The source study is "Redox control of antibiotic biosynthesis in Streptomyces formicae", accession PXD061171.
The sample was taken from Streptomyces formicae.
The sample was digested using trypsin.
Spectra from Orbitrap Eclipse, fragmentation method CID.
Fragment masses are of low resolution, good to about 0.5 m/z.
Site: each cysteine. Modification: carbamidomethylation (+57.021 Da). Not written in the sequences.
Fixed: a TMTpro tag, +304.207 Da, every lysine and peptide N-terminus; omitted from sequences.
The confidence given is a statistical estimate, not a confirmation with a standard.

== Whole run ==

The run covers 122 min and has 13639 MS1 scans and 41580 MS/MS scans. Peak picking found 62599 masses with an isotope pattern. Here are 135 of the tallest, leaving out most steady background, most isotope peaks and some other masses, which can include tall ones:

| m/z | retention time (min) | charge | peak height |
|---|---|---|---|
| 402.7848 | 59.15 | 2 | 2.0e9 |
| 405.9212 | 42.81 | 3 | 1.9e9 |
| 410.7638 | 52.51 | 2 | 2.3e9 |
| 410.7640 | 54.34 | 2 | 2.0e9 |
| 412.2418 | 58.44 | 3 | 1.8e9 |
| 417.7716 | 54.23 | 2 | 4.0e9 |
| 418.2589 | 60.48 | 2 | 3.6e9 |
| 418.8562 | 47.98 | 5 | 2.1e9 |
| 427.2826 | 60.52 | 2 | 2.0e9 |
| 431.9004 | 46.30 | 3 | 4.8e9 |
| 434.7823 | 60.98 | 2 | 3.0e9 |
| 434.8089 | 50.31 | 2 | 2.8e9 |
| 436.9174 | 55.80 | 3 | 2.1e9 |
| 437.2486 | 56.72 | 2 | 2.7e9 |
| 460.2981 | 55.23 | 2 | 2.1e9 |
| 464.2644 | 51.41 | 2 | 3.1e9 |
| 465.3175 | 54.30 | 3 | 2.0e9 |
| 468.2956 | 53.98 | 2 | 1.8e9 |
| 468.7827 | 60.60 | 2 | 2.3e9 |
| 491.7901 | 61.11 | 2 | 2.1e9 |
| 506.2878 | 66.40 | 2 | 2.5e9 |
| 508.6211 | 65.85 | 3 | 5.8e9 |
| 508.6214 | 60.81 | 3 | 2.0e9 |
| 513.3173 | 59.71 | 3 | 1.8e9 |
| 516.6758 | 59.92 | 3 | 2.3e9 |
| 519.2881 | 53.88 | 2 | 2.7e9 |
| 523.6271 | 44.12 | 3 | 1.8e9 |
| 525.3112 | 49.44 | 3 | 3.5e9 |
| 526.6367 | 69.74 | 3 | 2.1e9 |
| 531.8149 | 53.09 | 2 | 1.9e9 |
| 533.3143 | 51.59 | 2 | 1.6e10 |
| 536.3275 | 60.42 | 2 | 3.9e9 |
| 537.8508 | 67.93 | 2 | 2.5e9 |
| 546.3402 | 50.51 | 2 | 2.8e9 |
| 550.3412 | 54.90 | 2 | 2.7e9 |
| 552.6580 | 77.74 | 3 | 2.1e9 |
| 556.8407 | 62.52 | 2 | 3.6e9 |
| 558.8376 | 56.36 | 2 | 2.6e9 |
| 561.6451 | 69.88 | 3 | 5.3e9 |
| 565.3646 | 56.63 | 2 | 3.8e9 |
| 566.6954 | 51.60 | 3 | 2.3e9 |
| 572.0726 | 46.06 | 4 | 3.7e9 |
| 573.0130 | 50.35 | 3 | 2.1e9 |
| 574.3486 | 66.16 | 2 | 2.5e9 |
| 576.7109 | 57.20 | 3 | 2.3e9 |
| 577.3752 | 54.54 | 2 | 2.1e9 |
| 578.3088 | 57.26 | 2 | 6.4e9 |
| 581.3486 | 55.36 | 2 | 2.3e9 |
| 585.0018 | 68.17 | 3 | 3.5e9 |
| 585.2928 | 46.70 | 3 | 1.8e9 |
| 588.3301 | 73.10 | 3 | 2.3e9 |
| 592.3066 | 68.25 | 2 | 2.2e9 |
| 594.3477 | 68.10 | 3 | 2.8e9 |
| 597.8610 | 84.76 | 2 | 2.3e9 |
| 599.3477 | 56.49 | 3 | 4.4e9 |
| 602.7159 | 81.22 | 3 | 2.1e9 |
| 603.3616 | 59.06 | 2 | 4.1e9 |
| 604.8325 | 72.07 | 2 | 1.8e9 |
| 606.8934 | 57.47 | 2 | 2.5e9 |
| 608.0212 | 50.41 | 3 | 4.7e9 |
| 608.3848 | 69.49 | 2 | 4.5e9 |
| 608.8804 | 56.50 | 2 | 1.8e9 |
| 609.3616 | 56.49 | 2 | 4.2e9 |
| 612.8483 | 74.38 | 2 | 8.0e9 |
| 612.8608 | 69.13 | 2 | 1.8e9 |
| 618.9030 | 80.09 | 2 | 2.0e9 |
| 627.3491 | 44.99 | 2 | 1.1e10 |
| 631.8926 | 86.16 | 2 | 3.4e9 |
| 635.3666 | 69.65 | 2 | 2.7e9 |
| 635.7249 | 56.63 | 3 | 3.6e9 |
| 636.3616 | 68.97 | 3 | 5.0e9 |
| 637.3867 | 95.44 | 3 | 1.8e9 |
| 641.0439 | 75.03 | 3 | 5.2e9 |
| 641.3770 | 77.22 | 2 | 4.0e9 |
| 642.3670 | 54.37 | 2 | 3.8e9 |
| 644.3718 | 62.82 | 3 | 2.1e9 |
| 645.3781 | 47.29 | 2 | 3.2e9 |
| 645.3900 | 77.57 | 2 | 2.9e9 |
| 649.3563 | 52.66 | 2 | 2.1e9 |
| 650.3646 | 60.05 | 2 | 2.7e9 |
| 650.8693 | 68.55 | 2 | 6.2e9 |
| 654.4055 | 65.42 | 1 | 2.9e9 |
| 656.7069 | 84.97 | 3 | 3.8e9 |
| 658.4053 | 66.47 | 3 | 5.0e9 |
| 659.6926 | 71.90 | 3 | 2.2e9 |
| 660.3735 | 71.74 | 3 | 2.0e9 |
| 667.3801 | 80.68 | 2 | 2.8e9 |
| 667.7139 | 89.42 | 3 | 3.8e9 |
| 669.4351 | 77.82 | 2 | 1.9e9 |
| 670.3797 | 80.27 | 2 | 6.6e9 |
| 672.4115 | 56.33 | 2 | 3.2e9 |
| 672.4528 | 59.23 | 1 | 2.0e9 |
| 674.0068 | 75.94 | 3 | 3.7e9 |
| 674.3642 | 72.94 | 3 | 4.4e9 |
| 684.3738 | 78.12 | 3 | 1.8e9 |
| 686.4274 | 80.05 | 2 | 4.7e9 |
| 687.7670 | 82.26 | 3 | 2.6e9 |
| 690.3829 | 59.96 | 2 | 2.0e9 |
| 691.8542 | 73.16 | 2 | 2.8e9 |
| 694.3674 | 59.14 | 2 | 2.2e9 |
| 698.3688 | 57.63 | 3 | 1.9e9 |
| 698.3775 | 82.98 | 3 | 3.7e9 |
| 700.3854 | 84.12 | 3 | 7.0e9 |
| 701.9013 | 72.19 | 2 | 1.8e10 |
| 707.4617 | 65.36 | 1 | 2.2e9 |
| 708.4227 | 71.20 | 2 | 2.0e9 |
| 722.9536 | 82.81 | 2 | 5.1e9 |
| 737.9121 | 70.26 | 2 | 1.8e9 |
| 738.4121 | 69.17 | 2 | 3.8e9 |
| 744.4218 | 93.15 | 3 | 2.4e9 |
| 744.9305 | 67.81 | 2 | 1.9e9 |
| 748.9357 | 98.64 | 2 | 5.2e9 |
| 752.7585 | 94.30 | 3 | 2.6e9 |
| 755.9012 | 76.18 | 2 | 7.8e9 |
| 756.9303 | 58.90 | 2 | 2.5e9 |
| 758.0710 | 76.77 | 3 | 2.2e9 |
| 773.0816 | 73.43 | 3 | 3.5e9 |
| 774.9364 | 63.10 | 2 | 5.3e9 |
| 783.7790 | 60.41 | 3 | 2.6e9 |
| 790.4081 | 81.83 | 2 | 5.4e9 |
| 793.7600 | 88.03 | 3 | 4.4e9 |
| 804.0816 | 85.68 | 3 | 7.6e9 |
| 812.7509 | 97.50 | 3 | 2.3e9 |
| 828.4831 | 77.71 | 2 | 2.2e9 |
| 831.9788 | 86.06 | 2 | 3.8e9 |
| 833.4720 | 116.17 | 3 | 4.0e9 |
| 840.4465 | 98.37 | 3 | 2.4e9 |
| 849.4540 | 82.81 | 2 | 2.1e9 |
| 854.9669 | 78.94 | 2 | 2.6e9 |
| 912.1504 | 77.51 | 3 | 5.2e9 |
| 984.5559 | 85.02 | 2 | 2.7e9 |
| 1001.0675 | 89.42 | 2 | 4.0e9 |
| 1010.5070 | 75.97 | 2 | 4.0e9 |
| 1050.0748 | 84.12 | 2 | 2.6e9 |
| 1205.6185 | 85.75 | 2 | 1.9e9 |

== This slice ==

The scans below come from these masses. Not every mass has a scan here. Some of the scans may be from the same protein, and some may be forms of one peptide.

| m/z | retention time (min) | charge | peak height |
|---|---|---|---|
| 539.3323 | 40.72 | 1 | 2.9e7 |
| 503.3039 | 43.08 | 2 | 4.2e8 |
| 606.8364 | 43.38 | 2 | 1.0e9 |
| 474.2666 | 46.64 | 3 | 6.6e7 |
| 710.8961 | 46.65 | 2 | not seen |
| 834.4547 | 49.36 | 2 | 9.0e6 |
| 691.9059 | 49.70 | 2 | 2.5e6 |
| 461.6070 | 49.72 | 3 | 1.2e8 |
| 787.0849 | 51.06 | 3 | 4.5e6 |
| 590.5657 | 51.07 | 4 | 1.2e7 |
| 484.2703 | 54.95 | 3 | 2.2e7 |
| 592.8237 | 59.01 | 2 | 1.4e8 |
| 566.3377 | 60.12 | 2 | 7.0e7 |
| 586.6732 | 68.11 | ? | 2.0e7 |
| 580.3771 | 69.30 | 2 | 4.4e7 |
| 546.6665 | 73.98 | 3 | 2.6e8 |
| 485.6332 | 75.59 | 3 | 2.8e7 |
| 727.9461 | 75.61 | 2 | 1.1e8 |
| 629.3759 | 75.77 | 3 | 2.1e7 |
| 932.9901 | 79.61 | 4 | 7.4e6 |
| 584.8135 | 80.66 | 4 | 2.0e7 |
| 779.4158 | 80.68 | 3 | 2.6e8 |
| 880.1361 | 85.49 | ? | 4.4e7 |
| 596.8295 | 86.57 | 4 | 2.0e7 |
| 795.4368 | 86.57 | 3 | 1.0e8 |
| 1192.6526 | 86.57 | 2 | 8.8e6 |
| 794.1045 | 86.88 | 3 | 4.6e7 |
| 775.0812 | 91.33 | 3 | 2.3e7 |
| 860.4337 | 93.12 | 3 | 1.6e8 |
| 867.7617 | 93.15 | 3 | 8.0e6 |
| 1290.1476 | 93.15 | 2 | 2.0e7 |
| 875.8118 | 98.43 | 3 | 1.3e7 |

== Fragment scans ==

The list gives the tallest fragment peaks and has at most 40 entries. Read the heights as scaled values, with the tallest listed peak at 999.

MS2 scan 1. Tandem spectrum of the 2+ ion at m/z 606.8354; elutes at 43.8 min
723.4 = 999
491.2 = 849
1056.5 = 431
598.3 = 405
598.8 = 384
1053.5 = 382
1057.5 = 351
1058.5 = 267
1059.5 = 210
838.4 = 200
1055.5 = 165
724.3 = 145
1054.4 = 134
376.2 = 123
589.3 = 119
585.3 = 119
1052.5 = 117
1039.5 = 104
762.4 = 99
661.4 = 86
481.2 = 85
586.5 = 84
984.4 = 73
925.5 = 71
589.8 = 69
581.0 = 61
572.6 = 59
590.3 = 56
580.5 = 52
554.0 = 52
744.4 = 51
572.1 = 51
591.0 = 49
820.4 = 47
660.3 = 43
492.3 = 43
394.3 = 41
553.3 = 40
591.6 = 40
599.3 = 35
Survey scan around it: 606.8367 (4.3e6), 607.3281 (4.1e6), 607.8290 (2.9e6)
Interpreted peaks: -
Suggested sequence: no reliable match

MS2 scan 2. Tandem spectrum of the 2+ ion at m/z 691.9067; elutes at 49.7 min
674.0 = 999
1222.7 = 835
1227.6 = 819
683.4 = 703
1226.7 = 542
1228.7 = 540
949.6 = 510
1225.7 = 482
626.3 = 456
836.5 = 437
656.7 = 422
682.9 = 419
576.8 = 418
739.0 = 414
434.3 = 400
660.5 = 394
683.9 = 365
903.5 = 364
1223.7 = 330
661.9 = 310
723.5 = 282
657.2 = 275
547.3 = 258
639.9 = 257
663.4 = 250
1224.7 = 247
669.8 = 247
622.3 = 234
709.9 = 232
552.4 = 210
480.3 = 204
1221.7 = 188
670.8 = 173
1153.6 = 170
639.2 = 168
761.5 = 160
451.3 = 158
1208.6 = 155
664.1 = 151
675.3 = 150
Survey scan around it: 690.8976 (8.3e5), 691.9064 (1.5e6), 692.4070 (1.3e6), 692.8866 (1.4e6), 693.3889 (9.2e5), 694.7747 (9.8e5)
Interpreted peaks:
- b1, 434.3
- y4, 480.3
- b2, 547.3
- y6, 622.3
- b3, 660.5
- parent-H2O^2, 682.9
- y7, 723.5
- b4, 761.5
- y8, 836.5
- b6, 903.5
- y9, 949.6
- b9, 1208.6
Suggested sequence: EIITAAPHAR
Estimated confidence: 0.99
Lower-ranked matches: n/a
From: Xylose isomerase domain protein TIM barrel (KY5_0819, A0A291Q2X0)

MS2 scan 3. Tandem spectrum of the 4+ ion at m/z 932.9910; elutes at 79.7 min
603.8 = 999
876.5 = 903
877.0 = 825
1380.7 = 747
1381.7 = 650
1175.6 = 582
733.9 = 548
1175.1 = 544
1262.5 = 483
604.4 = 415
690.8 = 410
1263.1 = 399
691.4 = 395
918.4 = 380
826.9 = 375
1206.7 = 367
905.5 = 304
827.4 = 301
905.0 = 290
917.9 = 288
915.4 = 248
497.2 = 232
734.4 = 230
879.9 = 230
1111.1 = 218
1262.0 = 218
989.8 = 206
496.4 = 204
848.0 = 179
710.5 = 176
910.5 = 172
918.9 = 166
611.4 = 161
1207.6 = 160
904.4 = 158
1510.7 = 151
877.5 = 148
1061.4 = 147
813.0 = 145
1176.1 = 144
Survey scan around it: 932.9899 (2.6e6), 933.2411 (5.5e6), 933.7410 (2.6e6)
Interpreted peaks:
- y4, 496.4
- b4^2, 497.2
- b6^2, 603.8
- y5, 611.4
- y12^2, 690.8
- y6, 710.5
- b8^2, 733.9
- b9^2, 826.9
- b10^2, 876.5
- y8, 910.5
- y19^2, 989.8
- b15^2, 1061.4
- b16^2, 1111.1
- b17^2, 1175.6
- b6, 1206.7
- b6 isotope, 1207.6
- y23^2, 1262.5
- y12, 1380.7
- y12 isotope, 1381.7
- b23^2, 1510.7
Suggested sequence: TKPGVDPYWVTPGGGVEPEDETVVDALHR
Estimated confidence: 0.90
Lower-ranked matches: n/a
From: Nudix hydrolase domain-containing protein (KY5_4020, A0A291QBU1)

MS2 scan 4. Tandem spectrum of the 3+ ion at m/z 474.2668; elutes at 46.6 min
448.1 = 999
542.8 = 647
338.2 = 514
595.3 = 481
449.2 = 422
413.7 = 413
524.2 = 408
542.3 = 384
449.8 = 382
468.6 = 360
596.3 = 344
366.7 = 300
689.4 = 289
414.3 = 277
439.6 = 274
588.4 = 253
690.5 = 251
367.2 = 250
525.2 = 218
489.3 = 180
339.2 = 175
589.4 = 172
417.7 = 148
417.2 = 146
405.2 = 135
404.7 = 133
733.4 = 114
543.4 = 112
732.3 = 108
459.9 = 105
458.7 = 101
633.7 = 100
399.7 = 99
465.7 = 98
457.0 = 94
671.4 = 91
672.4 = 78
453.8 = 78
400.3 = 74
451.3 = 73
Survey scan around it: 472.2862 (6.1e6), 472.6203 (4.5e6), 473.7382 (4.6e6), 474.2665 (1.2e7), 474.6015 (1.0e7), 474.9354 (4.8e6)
Interpreted peaks:
- y2, 338.2
- y6^2, 366.7
- b5-H2O^2, 404.7
- b5^2, 413.7
- y7^2, 417.2
- parent-H2O^3, 468.6
- b2, 489.3
- y4, 524.2
- b8^2, 542.8
- b3, 588.4
- y5, 595.3
- b4-H2O, 671.4
- b4, 689.4
- y6, 732.3
Suggested sequence: AIVTHAGEYR
Estimated confidence: 0.99
Lower-ranked matches: n/a
From: Transcriptional regulator, TetR family (KY5_5054c, A0A291QEN8)

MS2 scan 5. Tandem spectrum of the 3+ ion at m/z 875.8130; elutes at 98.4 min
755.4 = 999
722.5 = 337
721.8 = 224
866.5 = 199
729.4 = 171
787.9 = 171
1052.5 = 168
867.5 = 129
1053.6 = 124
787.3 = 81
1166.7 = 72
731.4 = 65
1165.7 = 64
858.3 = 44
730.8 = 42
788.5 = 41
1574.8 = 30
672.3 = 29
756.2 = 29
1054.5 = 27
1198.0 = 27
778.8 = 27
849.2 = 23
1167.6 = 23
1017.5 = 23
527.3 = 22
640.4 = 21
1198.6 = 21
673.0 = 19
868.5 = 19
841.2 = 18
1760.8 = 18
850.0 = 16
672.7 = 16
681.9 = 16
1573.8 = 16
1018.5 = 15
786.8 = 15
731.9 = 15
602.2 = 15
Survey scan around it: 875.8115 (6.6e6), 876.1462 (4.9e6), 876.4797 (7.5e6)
Interpreted peaks:
- y6, 640.4
- b11-H2O^2, 672.3
- b12-H2O^2, 721.8
- b12^2, 730.8
- b13^2, 787.9
- y8, 866.5
- y8 isotope, 867.5
- b7, 1017.5
- b7 isotope, 1018.5
- y9, 1052.5
- y9 isotope, 1053.6
- y10, 1165.7
- b20^2, 1198.0
- b13, 1573.8
Suggested sequence: EQGGLDLGEGTVLWPEPVLVGR
Estimated confidence: 0.60
Lower-ranked matches: other (confidence 0.40)
From: Glucose-fructose oxidoreductase (KY5_2896c, A0A291Q903), if the peptide is right

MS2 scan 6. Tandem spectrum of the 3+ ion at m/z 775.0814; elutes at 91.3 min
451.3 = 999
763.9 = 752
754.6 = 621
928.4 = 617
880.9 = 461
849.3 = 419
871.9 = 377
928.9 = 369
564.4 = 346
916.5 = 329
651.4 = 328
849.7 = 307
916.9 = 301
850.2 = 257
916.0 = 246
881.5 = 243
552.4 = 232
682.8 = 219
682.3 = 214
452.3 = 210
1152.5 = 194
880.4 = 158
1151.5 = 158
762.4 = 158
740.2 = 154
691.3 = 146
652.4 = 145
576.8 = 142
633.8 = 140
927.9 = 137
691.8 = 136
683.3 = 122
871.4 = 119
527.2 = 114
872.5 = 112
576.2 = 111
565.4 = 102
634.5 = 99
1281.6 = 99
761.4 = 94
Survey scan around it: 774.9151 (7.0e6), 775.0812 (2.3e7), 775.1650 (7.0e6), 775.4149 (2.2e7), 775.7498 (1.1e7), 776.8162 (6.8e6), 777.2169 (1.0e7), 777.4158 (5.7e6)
Interpreted peaks:
- y1, 451.3
- y1 isotope, 452.3
- b7^2, 527.2
- y2, 564.4
- y2 isotope, 565.4
- b8^2 or a3, 576.2
- y3-NH3, 634.5
- y3, 651.4
- y3 isotope, 652.4
- b10-H2O^2, 682.3
- b10^2, 691.3
- y4-H2O, 761.4
- y4-NH3, 762.4
- b11-H2O^2, 763.9
- b13-H2O^2, 871.4
- b13^2, 880.9
- b14-H2O^2, 927.9
- b8, 1151.5
Suggested sequence: IADFDDAVETYQSLK
Estimated confidence: 0.90
Lower-ranked matches: n/a
From: Myo-inositol 2-dehydrogenase (KY5_0161c, A0A291Q0G0)

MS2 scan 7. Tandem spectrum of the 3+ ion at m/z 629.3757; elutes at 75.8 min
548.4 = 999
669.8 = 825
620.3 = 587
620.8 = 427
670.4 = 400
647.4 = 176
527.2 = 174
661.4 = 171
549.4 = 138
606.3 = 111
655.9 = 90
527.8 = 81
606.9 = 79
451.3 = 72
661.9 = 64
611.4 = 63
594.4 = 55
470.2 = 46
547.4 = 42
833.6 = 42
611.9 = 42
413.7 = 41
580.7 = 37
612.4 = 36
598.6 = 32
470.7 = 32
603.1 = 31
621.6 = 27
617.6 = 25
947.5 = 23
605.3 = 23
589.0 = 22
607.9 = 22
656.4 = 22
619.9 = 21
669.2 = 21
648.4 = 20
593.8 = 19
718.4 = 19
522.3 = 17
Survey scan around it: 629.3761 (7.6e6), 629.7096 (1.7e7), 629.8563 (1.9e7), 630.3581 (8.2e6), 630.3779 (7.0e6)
Interpreted peaks:
- b5^2, 413.7
- y1, 451.3
- b6^2, 470.2
- b7^2, 527.2
- y2, 548.4
- y2 isotope, 549.4
- b8^2, 620.3
- y3, 647.4
- y3 isotope, 648.4
- b9-NH3^2 or b9-H2O^2, 661.4
- b9^2, 669.8
- y4, 833.6
- y5, 947.5
Suggested sequence: ALHAELNWVPK
Estimated confidence: 0.99
Lower-ranked matches: n/a
From: Myo-inositol 2-dehydrogenase (KY5_0161c, A0A291Q0G0)

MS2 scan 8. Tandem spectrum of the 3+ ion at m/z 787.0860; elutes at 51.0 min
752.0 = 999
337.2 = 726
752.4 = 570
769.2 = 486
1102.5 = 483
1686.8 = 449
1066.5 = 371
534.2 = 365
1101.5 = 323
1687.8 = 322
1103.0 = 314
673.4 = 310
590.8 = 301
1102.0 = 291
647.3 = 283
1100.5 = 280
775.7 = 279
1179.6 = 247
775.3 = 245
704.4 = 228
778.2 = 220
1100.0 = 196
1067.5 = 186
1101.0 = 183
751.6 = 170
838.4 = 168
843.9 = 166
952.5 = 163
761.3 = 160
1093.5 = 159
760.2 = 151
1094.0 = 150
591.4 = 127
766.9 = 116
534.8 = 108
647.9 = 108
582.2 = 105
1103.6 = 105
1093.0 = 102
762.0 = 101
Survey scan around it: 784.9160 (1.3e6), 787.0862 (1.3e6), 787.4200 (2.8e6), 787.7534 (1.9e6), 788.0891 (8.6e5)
Interpreted peaks:
- b3^2, 337.2
- b6^2, 534.8
- b8^2 or y12^2, 647.3
- b3, 673.4
- b9^2, 704.4
- b10-H2O^2, 752.4
- b10^2, 761.3
- y14^2, 775.7
- y8, 838.4
- y15^2, 843.9
- y9, 952.5
- y10, 1066.5
- b17^2, 1093.5
- y11, 1179.6
- y15, 1686.8
- y15 isotope, 1687.8
Suggested sequence: RPDHQEIINNGTTLYGAR
Estimated confidence: 0.90
Lower-ranked matches: n/a
From: Putative secreted protein (KY5_0677, A0A291Q2H6)

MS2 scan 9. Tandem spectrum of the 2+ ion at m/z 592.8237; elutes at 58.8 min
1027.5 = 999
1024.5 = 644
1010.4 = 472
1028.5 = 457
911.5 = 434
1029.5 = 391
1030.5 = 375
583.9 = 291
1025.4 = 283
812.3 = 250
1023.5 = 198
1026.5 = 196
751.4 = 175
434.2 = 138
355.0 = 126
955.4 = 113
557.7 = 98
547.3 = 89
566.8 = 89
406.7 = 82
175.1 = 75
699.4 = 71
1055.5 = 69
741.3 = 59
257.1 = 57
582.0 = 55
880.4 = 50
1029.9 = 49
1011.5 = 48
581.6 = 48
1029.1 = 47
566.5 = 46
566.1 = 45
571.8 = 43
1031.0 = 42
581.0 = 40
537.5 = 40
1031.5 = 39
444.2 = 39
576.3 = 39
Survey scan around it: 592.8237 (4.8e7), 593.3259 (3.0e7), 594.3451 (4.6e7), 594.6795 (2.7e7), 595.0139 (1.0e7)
Interpreted peaks:
- y1, 175.1
- y2-NH3, 257.1
- b1, 434.2
- y4, 444.2
- a2, 566.1
- b2-H2O, 576.3
- parent-H2O^2, 583.9
- b3, 741.3
- y6, 751.4
- b4, 812.3
- b5, 911.5
- b6, 1010.4
- b6 isotope, 1011.5
Suggested sequence: ECFAVVR
Estimated confidence: 0.95
Lower-ranked matches: n/a
From: Acetoacetate decarboxylase (KY5_2595c, A0A291Q812)

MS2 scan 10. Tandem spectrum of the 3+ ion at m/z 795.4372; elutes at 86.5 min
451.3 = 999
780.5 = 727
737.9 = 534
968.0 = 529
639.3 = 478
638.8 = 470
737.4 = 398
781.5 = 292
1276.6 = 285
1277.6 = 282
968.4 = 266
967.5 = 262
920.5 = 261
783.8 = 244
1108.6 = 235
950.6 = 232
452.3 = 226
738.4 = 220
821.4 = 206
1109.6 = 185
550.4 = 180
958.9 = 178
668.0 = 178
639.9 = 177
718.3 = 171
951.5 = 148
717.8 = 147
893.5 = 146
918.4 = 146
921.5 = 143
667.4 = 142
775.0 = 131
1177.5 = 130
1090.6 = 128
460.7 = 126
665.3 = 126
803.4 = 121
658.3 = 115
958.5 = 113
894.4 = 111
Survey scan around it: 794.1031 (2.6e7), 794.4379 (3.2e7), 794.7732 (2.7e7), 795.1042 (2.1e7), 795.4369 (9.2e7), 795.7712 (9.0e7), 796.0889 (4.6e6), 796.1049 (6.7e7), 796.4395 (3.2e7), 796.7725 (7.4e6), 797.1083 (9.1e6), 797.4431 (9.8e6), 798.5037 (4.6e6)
Interpreted peaks:
- y1, 451.3
- y1 isotope, 452.3
- y2, 550.4
- b9^2, 639.3
- b3 or y3, 665.3
- b10^2, 667.4
- b11^2, 718.3
- b12-H2O^2, 737.4
- y4, 780.5
- y4 isotope, 781.5
- b5-H2O or b13^2, 803.4
- b5, 821.4
- y5, 893.5
- b6, 920.5
- b6 isotope, 921.5
- y6, 950.6
- y6 isotope, 951.5
- b16-H2O^2, 958.5
- b16^2, 968.0
- y8-H2O, 1090.6
- y8, 1108.6
- y8 isotope, 1109.6
- b8, 1177.5
- b9, 1276.6
- b9 isotope, 1277.6
Suggested sequence: SLCGVVEQVGTGIDDVK
Estimated confidence: 0.99
Lower-ranked matches: n/a
From: Myo-inositol 2-dehydrogenase (KY5_0161c, A0A291Q0G0)

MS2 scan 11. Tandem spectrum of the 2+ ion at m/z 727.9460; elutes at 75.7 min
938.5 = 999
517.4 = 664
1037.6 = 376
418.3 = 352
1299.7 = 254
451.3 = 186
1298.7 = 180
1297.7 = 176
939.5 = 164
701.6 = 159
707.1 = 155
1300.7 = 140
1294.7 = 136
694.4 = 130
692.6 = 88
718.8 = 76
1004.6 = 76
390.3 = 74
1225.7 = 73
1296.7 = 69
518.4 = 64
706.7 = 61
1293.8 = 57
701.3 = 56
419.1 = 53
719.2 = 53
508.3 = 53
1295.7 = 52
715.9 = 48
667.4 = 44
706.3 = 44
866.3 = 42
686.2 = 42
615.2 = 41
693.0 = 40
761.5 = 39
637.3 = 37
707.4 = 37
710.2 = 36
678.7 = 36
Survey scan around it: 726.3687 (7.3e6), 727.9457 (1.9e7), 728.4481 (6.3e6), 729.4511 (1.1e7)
Interpreted peaks:
- a1, 390.3
- b1, 418.3
- b1 isotope, 419.1
- y1, 451.3
- b2, 517.4
- b2 isotope, 518.4
- y3, 637.3
- y4, 694.4
- b4, 761.5
- y6, 938.5
- y6 isotope, 939.5
- b7, 1004.6
- y7, 1037.6
Suggested sequence: IVPFGGEK
Estimated confidence: 0.95
Lower-ranked matches: n/a
From: Aldehyde dehydrogenase (KY5_4437, A0A291QDC7)

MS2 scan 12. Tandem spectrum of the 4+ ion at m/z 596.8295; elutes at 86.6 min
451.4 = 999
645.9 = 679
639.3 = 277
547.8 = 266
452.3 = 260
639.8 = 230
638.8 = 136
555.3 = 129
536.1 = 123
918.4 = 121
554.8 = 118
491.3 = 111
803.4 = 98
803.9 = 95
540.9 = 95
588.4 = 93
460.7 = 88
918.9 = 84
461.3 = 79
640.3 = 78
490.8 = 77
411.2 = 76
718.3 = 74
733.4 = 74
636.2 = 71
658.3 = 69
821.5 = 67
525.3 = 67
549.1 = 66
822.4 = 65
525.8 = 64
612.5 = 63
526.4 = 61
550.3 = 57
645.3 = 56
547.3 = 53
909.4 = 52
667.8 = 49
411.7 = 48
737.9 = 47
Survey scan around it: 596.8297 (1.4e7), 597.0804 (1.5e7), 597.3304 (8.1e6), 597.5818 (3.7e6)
The same neutral mass as scan 10, at another charge and at about the same time. The peaks in common include that scan's b5, b9^2, y1 and y2.
Interpreted peaks:
- y1, 451.4
- y1 isotope, 452.3
- y2, 550.3
- y8^2, 555.3
- b9^2, 639.3
- b5-H2O or b13^2, 803.4
- b5, 821.5
- b15^2, 918.4
Suggested sequence: SLCGVVEQVGTGIDDVK
Estimated confidence: 0.90
Lower-ranked matches: n/a
From: Myo-inositol 2-dehydrogenase (KY5_0161c, A0A291Q0G0)

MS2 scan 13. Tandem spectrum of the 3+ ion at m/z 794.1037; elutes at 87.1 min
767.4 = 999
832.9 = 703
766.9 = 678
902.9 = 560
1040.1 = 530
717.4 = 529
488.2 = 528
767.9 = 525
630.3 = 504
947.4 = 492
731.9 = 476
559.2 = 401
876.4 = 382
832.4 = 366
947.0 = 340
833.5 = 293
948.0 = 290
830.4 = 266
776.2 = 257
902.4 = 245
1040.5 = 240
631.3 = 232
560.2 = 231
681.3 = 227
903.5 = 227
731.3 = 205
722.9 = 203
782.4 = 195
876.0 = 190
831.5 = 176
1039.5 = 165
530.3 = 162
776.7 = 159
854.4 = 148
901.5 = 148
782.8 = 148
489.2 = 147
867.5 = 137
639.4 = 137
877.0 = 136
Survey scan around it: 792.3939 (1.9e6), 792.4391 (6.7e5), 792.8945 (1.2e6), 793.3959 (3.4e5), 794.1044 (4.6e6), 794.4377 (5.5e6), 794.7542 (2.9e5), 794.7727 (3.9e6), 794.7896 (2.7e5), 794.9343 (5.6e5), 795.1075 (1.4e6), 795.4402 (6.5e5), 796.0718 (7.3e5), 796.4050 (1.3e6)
Interpreted peaks:
- y4, 488.2
- y4 isotope, 489.2
- y5, 559.2
- y6, 630.3
- y6 isotope, 631.3
- b10^2, 639.4
- y7, 717.4
- b13-H2O^2, 766.9
- b13^2, 776.2
- y8, 830.4
- y8 isotope, 831.5
- b14^2, 832.9
- b15^2, 876.4
- y9, 901.5
- b17^2, 947.4
- b19^2, 1040.1
Suggested sequence: DSVALSTVVTTTALSAANAQR
Estimated confidence: 0.90
Lower-ranked matches: n/a
From: Myo-inositol 2-dehydrogenase (KY5_0161c, A0A291Q0G0)

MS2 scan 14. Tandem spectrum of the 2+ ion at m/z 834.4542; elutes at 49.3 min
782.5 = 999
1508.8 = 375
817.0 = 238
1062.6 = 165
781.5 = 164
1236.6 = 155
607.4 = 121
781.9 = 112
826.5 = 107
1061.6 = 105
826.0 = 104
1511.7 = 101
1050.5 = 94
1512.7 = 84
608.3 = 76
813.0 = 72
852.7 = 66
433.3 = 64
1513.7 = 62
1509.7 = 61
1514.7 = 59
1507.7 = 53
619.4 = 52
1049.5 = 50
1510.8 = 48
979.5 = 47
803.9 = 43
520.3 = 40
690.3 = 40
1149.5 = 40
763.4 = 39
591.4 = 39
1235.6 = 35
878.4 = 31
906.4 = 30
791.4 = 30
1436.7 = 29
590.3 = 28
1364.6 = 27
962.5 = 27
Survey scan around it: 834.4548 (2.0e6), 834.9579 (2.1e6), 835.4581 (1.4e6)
Interpreted peaks:
- b1, 433.3
- b2, 520.3
- y5-NH3, 590.3
- a3, 591.4
- y5, 607.4
- b3, 619.4
- b4, 690.3
- b5, 791.4
- b7, 962.5
- y10, 1049.5
- b8, 1061.6
- y12, 1235.6
Suggested sequence: QSVATNGVPATYR
Estimated confidence: 0.90
Lower-ranked matches: n/a
From: Myo-inositol 2-dehydrogenase (KY5_0161c, A0A291Q0G0)

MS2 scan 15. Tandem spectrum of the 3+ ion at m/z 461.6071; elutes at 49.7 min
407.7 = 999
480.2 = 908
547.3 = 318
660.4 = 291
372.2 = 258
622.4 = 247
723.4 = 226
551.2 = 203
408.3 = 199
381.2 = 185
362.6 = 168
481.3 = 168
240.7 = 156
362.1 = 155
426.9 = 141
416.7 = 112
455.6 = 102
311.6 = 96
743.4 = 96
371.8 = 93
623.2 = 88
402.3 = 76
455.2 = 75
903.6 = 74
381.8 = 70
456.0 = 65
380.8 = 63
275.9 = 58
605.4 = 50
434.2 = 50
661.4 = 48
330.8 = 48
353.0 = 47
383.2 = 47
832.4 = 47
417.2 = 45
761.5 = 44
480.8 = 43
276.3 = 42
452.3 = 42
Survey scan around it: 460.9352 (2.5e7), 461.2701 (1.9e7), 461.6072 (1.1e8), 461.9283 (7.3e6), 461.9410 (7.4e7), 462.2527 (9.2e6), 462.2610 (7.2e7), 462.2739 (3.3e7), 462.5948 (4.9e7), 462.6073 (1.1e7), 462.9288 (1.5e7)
Same neutral mass as scan 2, in a different charge state and at about the same time. Recurring here: scan 2's b1, b2, b3, b4, b6, y4, y6 and y7.
Interpreted peaks:
- y4^2, 240.7
- y5^2, 276.3
- y6^2, 311.6
- y7^2, 362.6
- b4^2, 381.2
- y3, 383.2
- b5-H2O^2, 407.7
- b5^2, 416.7
- b1, 434.2
- b6^2, 452.3
- parent-H2O^3, 455.6
- y4, 480.2
- b2, 547.3
- y5, 551.2
- y6, 622.4
- y6 isotope, 623.2
- b3, 660.4
- b3 isotope, 661.4
- y7, 723.4
- b4-H2O, 743.4
- b4, 761.5
- b5, 832.4
- b6, 903.6
Suggested sequence: EIITAAPHAR
Estimated confidence: 0.99
Lower-ranked matches: n/a
From: Xylose isomerase domain protein TIM barrel (KY5_0819, A0A291Q2X0)

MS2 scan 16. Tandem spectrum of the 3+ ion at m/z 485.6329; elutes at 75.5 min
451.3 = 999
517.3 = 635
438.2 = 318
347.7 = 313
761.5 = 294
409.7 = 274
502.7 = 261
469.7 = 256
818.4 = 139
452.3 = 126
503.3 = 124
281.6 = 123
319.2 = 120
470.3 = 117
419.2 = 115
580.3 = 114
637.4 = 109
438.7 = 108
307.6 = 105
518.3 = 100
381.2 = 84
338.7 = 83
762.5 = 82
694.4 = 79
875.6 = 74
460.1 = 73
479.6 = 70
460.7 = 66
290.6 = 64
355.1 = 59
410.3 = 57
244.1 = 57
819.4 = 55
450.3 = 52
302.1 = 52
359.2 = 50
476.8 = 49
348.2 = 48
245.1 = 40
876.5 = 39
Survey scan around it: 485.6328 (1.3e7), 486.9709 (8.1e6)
Same neutral mass as scan 11, at another charge and at about the same time. Recurring here: scan 11's b2, b4, y1, y3 and y4.
Interpreted peaks:
- y2^2, 290.6
- y3^2, 319.2
- y4-H2O^2, 338.7
- y4^2, 347.7
- b4^2, 381.2
- b5^2, 409.7
- b6^2, 438.2
- y1, 451.3
- y1 isotope, 452.3
- y6^2, 469.7
- parent-H2O^3, 479.6
- b7^2, 502.7
- b2, 517.3
- b2 isotope, 518.3
- y2, 580.3
- y3, 637.4
- y4, 694.4
- b4, 761.5
- b4 isotope, 762.5
- b5, 818.4
- b5 isotope, 819.4
- b6, 875.6
- b6 isotope, 876.5
Suggested sequence: IVPFGGEK
Estimated confidence: 0.99
Lower-ranked matches: n/a
From: Aldehyde dehydrogenase (KY5_4437, A0A291QDC7)

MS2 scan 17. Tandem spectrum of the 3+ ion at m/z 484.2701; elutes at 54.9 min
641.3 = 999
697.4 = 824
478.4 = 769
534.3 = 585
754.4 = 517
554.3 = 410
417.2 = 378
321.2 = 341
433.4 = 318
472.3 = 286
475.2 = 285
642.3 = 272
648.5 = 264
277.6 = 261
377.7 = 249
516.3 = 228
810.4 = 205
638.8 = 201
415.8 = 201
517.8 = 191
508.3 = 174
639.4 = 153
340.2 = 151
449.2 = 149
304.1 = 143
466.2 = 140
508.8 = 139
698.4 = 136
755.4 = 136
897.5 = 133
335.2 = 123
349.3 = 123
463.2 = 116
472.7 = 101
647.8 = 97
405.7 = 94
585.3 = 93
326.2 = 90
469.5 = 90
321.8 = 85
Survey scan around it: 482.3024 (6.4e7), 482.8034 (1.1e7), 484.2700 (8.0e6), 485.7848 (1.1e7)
Interpreted peaks:
- y4^2, 277.6
- y2, 304.1
- y5^2, 321.2
- y6^2, 377.7
- b4^2, 405.7
- y3, 417.2
- b1, 433.4
- b5^2, 449.2
- parent-H2O^3, 478.4
- b6-H2O^2, 508.8
- b2-H2O, 516.3
- b6^2, 517.8
- b2, 534.3
- y4, 554.3
- b8^2, 638.8
- y5, 641.3
- y5 isotope, 642.3
- b3, 697.4
- b3 isotope, 698.4
- y6, 754.4
- y6 isotope, 755.4
- b4, 810.4
- b5, 897.5
Suggested sequence: QTYLSHLER
Estimated confidence: 0.99
Lower-ranked matches: n/a
From: GPP34 family phosphoprotein (KY5_3490, A0A291QAC1)

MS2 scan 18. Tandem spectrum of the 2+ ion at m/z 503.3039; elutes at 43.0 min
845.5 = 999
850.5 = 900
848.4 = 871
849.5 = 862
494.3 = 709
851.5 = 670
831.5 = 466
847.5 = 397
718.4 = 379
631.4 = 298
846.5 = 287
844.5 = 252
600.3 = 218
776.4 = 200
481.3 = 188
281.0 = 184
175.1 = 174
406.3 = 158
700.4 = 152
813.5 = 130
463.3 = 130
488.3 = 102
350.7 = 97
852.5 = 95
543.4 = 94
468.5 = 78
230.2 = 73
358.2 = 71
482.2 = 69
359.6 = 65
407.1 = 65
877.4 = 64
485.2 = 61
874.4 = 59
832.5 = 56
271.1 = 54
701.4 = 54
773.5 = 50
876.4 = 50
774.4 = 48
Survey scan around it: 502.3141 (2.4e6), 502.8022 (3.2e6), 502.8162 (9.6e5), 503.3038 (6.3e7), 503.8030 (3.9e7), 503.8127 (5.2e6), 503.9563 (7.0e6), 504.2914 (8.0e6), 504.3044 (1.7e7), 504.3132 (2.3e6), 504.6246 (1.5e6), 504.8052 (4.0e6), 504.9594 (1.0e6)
Interpreted peaks:
- y1, 175.1
- y2-NH3, 271.1
- y3-NH3, 358.2
- b1, 406.3
- b2, 463.3
- parent-H2O^2, 494.3
- y5, 543.4
- y6, 600.3
- b4, 631.4
- b5-H2O, 700.4
- b5-H2O isotope, 701.4
- b5, 718.4
- b6-H2O, 813.5
- b6, 831.5
- b6 isotope, 832.5
Suggested sequence: TGPASLR
Estimated confidence: 0.99
Lower-ranked matches: n/a
From: Myo-inositol 2-dehydrogenase (KY5_0161c, A0A291Q0G0)

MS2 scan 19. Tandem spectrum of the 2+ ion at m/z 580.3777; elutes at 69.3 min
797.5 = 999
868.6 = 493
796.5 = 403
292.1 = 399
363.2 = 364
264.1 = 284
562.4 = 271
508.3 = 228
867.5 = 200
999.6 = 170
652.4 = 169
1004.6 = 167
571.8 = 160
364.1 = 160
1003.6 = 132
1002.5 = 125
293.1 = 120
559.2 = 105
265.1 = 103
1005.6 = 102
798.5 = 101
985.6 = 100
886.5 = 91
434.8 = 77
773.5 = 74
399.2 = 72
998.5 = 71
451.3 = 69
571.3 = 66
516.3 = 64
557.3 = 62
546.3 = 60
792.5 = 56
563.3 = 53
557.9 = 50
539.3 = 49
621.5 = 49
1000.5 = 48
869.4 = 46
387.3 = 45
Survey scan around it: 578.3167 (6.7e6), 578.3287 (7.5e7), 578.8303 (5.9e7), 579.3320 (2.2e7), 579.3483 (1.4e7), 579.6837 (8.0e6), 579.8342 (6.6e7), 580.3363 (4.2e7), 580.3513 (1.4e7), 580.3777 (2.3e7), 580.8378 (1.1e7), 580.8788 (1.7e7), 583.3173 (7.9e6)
Interpreted peaks:
- y3, 387.3
- b2, 546.3
- parent-H2O^2, 571.3
- b4, 773.5
- b5-H2O, 868.6
- b5, 886.5
- b6, 985.6
Suggested sequence: QLVQLVR
Estimated confidence: 0.95
Lower-ranked matches: n/a
From: Uncharacterized protein (KY5_0635c, A0A291Q2A4)

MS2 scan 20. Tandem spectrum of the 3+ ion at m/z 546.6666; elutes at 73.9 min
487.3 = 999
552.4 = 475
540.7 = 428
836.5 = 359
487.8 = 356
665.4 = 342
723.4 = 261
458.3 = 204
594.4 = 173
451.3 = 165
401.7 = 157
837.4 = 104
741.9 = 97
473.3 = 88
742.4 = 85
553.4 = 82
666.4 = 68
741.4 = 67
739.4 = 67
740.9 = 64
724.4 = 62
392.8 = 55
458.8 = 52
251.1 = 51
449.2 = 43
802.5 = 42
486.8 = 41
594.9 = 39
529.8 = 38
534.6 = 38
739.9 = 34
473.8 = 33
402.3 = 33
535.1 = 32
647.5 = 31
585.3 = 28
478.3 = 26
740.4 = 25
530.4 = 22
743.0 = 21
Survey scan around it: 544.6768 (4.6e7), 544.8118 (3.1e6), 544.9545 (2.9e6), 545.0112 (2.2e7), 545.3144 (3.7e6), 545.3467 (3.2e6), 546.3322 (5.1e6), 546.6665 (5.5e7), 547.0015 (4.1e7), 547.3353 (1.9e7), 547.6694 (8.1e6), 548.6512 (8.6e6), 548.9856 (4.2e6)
Interpreted peaks:
- y4^2, 401.7
- y1, 451.3
- y5^2, 458.3
- b6-H2O^2, 478.3
- b6^2, 487.3
- parent-H2O^3, 540.7
- y2, 552.4
- y2 isotope, 553.4
- b8-H2O^2, 585.3
- b3, 594.4
- y3-H2O, 647.5
- y3, 665.4
- y3 isotope, 666.4
- b4, 723.4
- b4 isotope, 724.4
- y4, 802.5
- b5, 836.5
- b5 isotope, 837.4
Suggested sequence: AAFELHLTK
Estimated confidence: 0.99
Lower-ranked matches: n/a
From: Aldehyde dehydrogenase (KY5_4437, A0A291QDC7)

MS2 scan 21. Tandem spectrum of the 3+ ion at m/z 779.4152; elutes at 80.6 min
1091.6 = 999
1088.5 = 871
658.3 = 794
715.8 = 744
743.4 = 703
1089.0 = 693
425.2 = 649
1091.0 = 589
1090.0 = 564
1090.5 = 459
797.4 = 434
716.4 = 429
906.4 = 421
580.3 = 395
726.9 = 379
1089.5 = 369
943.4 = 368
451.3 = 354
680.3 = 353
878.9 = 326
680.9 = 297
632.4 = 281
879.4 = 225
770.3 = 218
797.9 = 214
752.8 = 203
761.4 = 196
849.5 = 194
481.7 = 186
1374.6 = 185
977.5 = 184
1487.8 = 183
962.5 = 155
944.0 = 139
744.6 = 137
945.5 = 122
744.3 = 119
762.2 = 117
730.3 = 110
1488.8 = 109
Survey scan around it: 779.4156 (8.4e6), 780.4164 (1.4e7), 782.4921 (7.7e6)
Interpreted peaks:
- b4^2, 425.2
- y1, 451.3
- b5^2, 481.7
- y2, 580.3
- b8^2, 680.3
- b9^2, 715.8
- y3, 743.4
- y3 isotope, 744.3
- b10^2, 797.4
- b4, 849.5
- b11^2, 878.9
- y4, 906.4
- b12^2, 943.4
- b5-NH3, 945.5
- b5, 962.5
- y5, 977.5
- y6, 1091.6
- y8, 1374.6
- y9, 1487.8
- y9 isotope, 1488.8
Suggested sequence: CRLDLPWNAYYEK
Estimated confidence: 0.99
Lower-ranked matches: n/a
From: Myo-inositol 2-dehydrogenase (KY5_0161c, A0A291Q0G0)

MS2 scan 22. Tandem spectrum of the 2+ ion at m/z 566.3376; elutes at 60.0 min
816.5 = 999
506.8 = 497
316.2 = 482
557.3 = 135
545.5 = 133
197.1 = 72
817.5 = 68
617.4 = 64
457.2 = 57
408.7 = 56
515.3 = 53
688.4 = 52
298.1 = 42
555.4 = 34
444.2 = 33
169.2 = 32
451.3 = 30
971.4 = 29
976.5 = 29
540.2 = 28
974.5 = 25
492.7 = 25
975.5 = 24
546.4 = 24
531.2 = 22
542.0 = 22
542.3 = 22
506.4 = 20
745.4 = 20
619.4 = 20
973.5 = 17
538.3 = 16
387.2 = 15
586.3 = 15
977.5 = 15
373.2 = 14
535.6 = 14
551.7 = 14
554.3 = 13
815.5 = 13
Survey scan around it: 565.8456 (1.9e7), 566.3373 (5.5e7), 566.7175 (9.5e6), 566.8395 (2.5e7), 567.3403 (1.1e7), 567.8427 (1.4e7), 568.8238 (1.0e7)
Interpreted peaks:
- y3-H2O, 298.1
- y3, 316.2
- y4, 387.2
- y5, 444.2
- y6, 515.3
- b3, 546.4
- parent-H2O^2, 557.3
- b4, 617.4
- b5, 688.4
- b6, 745.4
- b7, 816.5
- b7 isotope, 817.5
Suggested sequence: AGLAAGAPVT
Estimated confidence: 0.99
Lower-ranked matches: n/a
From: Myo-inositol 2-dehydrogenase (KY5_0161c, A0A291Q0G0)

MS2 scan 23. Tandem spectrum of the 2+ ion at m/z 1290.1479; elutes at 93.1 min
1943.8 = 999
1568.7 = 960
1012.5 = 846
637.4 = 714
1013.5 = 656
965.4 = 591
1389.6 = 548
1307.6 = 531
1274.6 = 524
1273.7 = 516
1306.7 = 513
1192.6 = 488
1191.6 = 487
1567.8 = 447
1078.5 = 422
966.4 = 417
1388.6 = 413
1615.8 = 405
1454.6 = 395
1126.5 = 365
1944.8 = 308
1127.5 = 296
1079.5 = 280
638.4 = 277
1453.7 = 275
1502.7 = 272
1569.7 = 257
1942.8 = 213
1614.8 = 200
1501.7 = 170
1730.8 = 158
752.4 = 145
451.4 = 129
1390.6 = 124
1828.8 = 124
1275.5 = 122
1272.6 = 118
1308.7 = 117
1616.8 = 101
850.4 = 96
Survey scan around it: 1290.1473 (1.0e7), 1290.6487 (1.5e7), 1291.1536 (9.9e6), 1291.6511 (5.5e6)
Interpreted peaks:
- y1, 451.4
- y3, 637.4
- y3 isotope, 638.4
- y4, 752.4
- b6, 850.4
- b7, 965.4
- b7 isotope, 966.4
- y6, 1012.5
- y6 isotope, 1013.5
- b8, 1078.5
- b8 isotope, 1079.5
- y7, 1126.5
- y7 isotope, 1127.5
- b9, 1191.6
- y8, 1273.7
- b10, 1306.7
- y9, 1388.6
- b11, 1453.7
- y10, 1501.7
- b12, 1567.8
- y11, 1614.8
- b15, 1942.8
Suggested sequence: AGSGSWDIIDFNPYDGEK
Estimated confidence: 0.99
Lower-ranked matches: n/a
From: Aldehyde dehydrogenase (KY5_4437, A0A291QDC7)

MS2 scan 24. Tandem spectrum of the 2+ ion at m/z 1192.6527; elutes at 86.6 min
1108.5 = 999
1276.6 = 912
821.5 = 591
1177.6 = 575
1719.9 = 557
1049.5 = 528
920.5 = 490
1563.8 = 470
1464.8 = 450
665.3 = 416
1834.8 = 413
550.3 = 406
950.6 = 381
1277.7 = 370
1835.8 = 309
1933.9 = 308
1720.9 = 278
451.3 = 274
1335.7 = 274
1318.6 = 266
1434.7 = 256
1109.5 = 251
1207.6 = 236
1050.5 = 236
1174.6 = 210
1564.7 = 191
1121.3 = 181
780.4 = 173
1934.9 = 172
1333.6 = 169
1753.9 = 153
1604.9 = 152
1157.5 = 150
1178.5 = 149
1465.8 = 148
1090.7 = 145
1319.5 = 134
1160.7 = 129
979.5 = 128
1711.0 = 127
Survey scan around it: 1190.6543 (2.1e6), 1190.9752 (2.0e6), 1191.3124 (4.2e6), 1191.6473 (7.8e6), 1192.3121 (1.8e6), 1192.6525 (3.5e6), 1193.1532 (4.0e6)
Same neutral mass as scan 10, at another charge and at about the same time. The peaks in common include that scan's b6, b8, b9, y1, y2, y4, y6 and y8.
Interpreted peaks:
- y1, 451.3
- y2, 550.3
- y3 or b3, 665.3
- y4, 780.4
- b5, 821.5
- b6, 920.5
- y6, 950.6
- b7, 1049.5
- b7 isotope, 1050.5
- y8, 1108.5
- y8 isotope, 1109.5
- b8-NH3, 1160.7
- b8, 1177.6
- b8 isotope, 1178.5
- y9, 1207.6
- b9, 1276.6
- b9 isotope, 1277.7
- y10-NH3, 1318.6
- y10-NH3 isotope, 1319.5
- b10, 1333.6
- y10, 1335.7
- b11, 1434.7
- y11, 1464.8
- y11 isotope, 1465.8
- y12, 1563.8
- y12 isotope, 1564.7
- b13, 1604.9
- y14, 1719.9
- y14 isotope, 1720.9
- b15, 1834.8
- b15 isotope, 1835.8
- b16, 1933.9
- b16 isotope, 1934.9
Suggested sequence: SLCGVVEQVGTGIDDVK
Estimated confidence: 0.99
Lower-ranked matches: n/a
From: Myo-inositol 2-dehydrogenase (KY5_0161c, A0A291Q0G0)

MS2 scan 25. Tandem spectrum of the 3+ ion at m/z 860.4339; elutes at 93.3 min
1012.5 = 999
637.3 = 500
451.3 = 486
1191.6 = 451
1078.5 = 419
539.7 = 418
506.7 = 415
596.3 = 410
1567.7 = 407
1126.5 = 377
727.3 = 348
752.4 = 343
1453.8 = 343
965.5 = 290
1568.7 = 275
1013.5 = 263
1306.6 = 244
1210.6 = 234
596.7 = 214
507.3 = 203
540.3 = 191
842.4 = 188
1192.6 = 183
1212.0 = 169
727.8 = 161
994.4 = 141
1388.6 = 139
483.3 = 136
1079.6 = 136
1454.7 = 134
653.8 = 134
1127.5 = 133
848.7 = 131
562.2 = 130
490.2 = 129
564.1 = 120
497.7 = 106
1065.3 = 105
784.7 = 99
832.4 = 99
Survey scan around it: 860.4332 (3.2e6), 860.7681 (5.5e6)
The same neutral mass as scan 23, in a different charge state and at about the same time. The peaks in common include scan 23's b11, b12, y1, y3, y4, y6, y7 and y9.
Interpreted peaks:
- y1, 451.3
- b7^2, 483.3
- y6^2, 506.7
- b8^2, 539.7
- b9^2, 596.3
- y3, 637.3
- b10^2, 653.8
- b11^2, 727.3
- y4, 752.4
- b12^2, 784.7
- b6-H2O, 832.4
- b7, 965.5
- y6-H2O, 994.4
- y6, 1012.5
- y6 isotope, 1013.5
- b8, 1078.5
- b8 isotope, 1079.6
- y7, 1126.5
- y7 isotope, 1127.5
- b9, 1191.6
- b9 isotope, 1192.6
- b10, 1306.6
- y9, 1388.6
- b11, 1453.8
- b11 isotope, 1454.7
- b12, 1567.7
- b12 isotope, 1568.7
Suggested sequence: AGSGSWDIIDFNPYDGEK
Estimated confidence: 0.99
Lower-ranked matches: n/a
From: Aldehyde dehydrogenase (KY5_4437, A0A291QDC7)

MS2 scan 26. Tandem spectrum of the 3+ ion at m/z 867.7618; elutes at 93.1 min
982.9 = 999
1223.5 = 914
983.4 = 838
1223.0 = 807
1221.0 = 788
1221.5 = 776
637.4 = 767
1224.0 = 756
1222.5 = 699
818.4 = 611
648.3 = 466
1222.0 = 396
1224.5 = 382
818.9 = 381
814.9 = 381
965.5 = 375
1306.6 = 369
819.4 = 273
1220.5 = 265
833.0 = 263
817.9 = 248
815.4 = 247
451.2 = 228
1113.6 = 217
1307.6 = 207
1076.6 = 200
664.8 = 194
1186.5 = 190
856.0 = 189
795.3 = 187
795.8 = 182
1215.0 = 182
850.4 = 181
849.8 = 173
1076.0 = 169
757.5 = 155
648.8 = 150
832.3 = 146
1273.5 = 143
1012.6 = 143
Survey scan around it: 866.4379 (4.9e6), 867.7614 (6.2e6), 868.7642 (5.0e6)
Interpreted peaks:
- y1, 451.2
- y3, 637.4
- b10^2, 664.8
- b12^2, 795.3
- y11^2, 818.9
- b6-H2O, 832.3
- b6, 850.4
- b7, 965.5
- b15^2, 982.9
- y6, 1012.6
- b17^2 or y16-H2O^2, 1076.0
- y17^2, 1113.6
- y8, 1273.5
Suggested sequence: AGSGSWDIIDFNPYDGEK and a sodium ion in place of a proton (+21.982 Da), position not fixed by the fragments
Estimated confidence: 0.40
Lower-ranked matches: other (confidence 0.60)
From: Aldehyde dehydrogenase (KY5_4437, A0A291QDC7), if the peptide is right

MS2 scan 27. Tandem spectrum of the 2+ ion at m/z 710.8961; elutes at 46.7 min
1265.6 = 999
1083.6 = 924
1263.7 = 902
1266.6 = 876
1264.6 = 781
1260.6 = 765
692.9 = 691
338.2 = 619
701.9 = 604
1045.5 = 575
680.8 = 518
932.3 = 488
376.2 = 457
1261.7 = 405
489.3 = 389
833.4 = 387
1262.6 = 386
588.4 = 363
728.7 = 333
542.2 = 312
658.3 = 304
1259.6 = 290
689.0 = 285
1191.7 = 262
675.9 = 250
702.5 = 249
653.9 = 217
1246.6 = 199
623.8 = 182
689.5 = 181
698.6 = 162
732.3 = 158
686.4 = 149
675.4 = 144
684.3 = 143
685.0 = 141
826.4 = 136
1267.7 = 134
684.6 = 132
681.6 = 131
The same neutral mass as scan 4, in a different charge state and at about the same time. Shared peaks include that scan's b2, b3, b4, y2 and y6.
Interpreted peaks:
- y2, 338.2
- b1, 376.2
- b2, 489.3
- b3, 588.4
- b9^2, 623.8
- b4, 689.5
- parent-H2O^2, 701.9
- y6, 732.3
- b5, 826.4
- y7, 833.4
- y8, 932.3
- y9, 1045.5
- b8, 1083.6
- b9, 1246.6
Suggested sequence: AIVTHAGEYR
Estimated confidence: 0.99
Lower-ranked matches: n/a
From: Transcriptional regulator, TetR family (KY5_5054c, A0A291QEN8)

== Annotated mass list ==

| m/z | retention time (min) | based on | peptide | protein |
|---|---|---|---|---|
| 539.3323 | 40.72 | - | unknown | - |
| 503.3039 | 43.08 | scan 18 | TGPASLR | Myo-inositol 2-dehydrogenase (A0A291Q0G0) |
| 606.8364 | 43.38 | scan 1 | unknown | - |
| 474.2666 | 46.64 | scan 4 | AIVTHAGEYR | Transcriptional regulator, TetR family (A0A291QEN8) |
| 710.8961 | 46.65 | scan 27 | AIVTHAGEYR | Transcriptional regulator, TetR family (A0A291QEN8) |
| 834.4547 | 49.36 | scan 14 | QSVATNGVPATYR | Myo-inositol 2-dehydrogenase (A0A291Q0G0) |
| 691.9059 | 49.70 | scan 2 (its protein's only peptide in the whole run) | EIITAAPHAR | Xylose isomerase domain protein TIM barrel (A0A291Q2X0) (rests on one peptide) |
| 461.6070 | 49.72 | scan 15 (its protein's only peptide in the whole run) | EIITAAPHAR | Xylose isomerase domain protein TIM barrel (A0A291Q2X0) (rests on one peptide) |
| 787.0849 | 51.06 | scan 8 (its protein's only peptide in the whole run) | RPDHQEIINNGTTLYGAR | Putative secreted protein (A0A291Q2H6) (rests on one peptide) |
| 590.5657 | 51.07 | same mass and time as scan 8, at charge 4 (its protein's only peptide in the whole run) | RPDHQEIINNGTTLYGAR | Putative secreted protein (A0A291Q2H6) (rests on one peptide) |
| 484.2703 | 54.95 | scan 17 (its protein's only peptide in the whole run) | QTYLSHLER | GPP34 family phosphoprotein (A0A291QAC1) (rests on one peptide) |
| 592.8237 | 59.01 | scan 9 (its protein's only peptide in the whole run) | ECFAVVR | Acetoacetate decarboxylase (A0A291Q812) (rests on one peptide) |
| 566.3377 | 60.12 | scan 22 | AGLAAGAPVT | Myo-inositol 2-dehydrogenase (A0A291Q0G0) |
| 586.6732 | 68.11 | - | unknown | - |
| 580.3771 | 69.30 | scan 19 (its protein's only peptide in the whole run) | QLVQLVR | Uncharacterized protein (A0A291Q2A4) (rests on one peptide) |
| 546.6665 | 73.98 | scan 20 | AAFELHLTK | Aldehyde dehydrogenase (A0A291QDC7) |
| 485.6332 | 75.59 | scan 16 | IVPFGGEK | Aldehyde dehydrogenase (A0A291QDC7) |
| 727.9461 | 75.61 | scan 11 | IVPFGGEK | Aldehyde dehydrogenase (A0A291QDC7) |
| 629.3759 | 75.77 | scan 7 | ALHAELNWVPK | Myo-inositol 2-dehydrogenase (A0A291Q0G0) |
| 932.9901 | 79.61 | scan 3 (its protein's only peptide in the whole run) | TKPGVDPYWVTPGGGVEPEDETVVDALHR | Nudix hydrolase domain-containing protein (A0A291QBU1) (rests on one peptide) |
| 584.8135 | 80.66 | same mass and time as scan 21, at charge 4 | CRLDLPWNAYYEK | Myo-inositol 2-dehydrogenase (A0A291Q0G0) |
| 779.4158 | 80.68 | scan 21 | CRLDLPWNAYYEK | Myo-inositol 2-dehydrogenase (A0A291Q0G0) |
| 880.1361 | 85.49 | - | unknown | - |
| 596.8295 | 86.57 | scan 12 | SLCGVVEQVGTGIDDVK | Myo-inositol 2-dehydrogenase (A0A291Q0G0) |
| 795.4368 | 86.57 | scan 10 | SLCGVVEQVGTGIDDVK | Myo-inositol 2-dehydrogenase (A0A291Q0G0) |
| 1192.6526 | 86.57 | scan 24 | SLCGVVEQVGTGIDDVK | Myo-inositol 2-dehydrogenase (A0A291Q0G0) |
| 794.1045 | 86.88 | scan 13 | DSVALSTVVTTTALSAANAQR | Myo-inositol 2-dehydrogenase (A0A291Q0G0) |
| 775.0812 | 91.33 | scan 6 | IADFDDAVETYQSLK | Myo-inositol 2-dehydrogenase (A0A291Q0G0) |
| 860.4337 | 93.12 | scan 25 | AGSGSWDIIDFNPYDGEK | Aldehyde dehydrogenase (A0A291QDC7) |
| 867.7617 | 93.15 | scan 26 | AGSGSWDIIDFNPYDGEK plus a sodium ion in place of a proton (+21.982 Da), site not determined (only a guess) | Aldehyde dehydrogenase (A0A291QDC7), if the peptide is right |
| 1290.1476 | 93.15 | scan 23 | AGSGSWDIIDFNPYDGEK | Aldehyde dehydrogenase (A0A291QDC7) |
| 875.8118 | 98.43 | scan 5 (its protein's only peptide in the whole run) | EQGGLDLGEGTVLWPEPVLVGR (uncertain) | Glucose-fructose oxidoreductase (A0A291Q903), if the peptide is right (rests on one peptide) |

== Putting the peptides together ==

- Scans 6, 7, 10, 12, 13, 14, 18, 21, 22 and 24: 8 peptides of Myo-inositol 2-dehydrogenase (KY5_0161c, A0A291Q0G0). These scans cover residues 69-81, 96-112, 125-135, 273-285, 345-359, 431-451, 548-554 and 714-723 of its 728 residues.
- Scans 11, 16, 20, 23 and 25: 3 peptides of Aldehyde dehydrogenase (KY5_4437, A0A291QDC7). These scans cover residues 18-35, 102-110 and 445-452 of its 485 residues. Scan 26 may belong here too.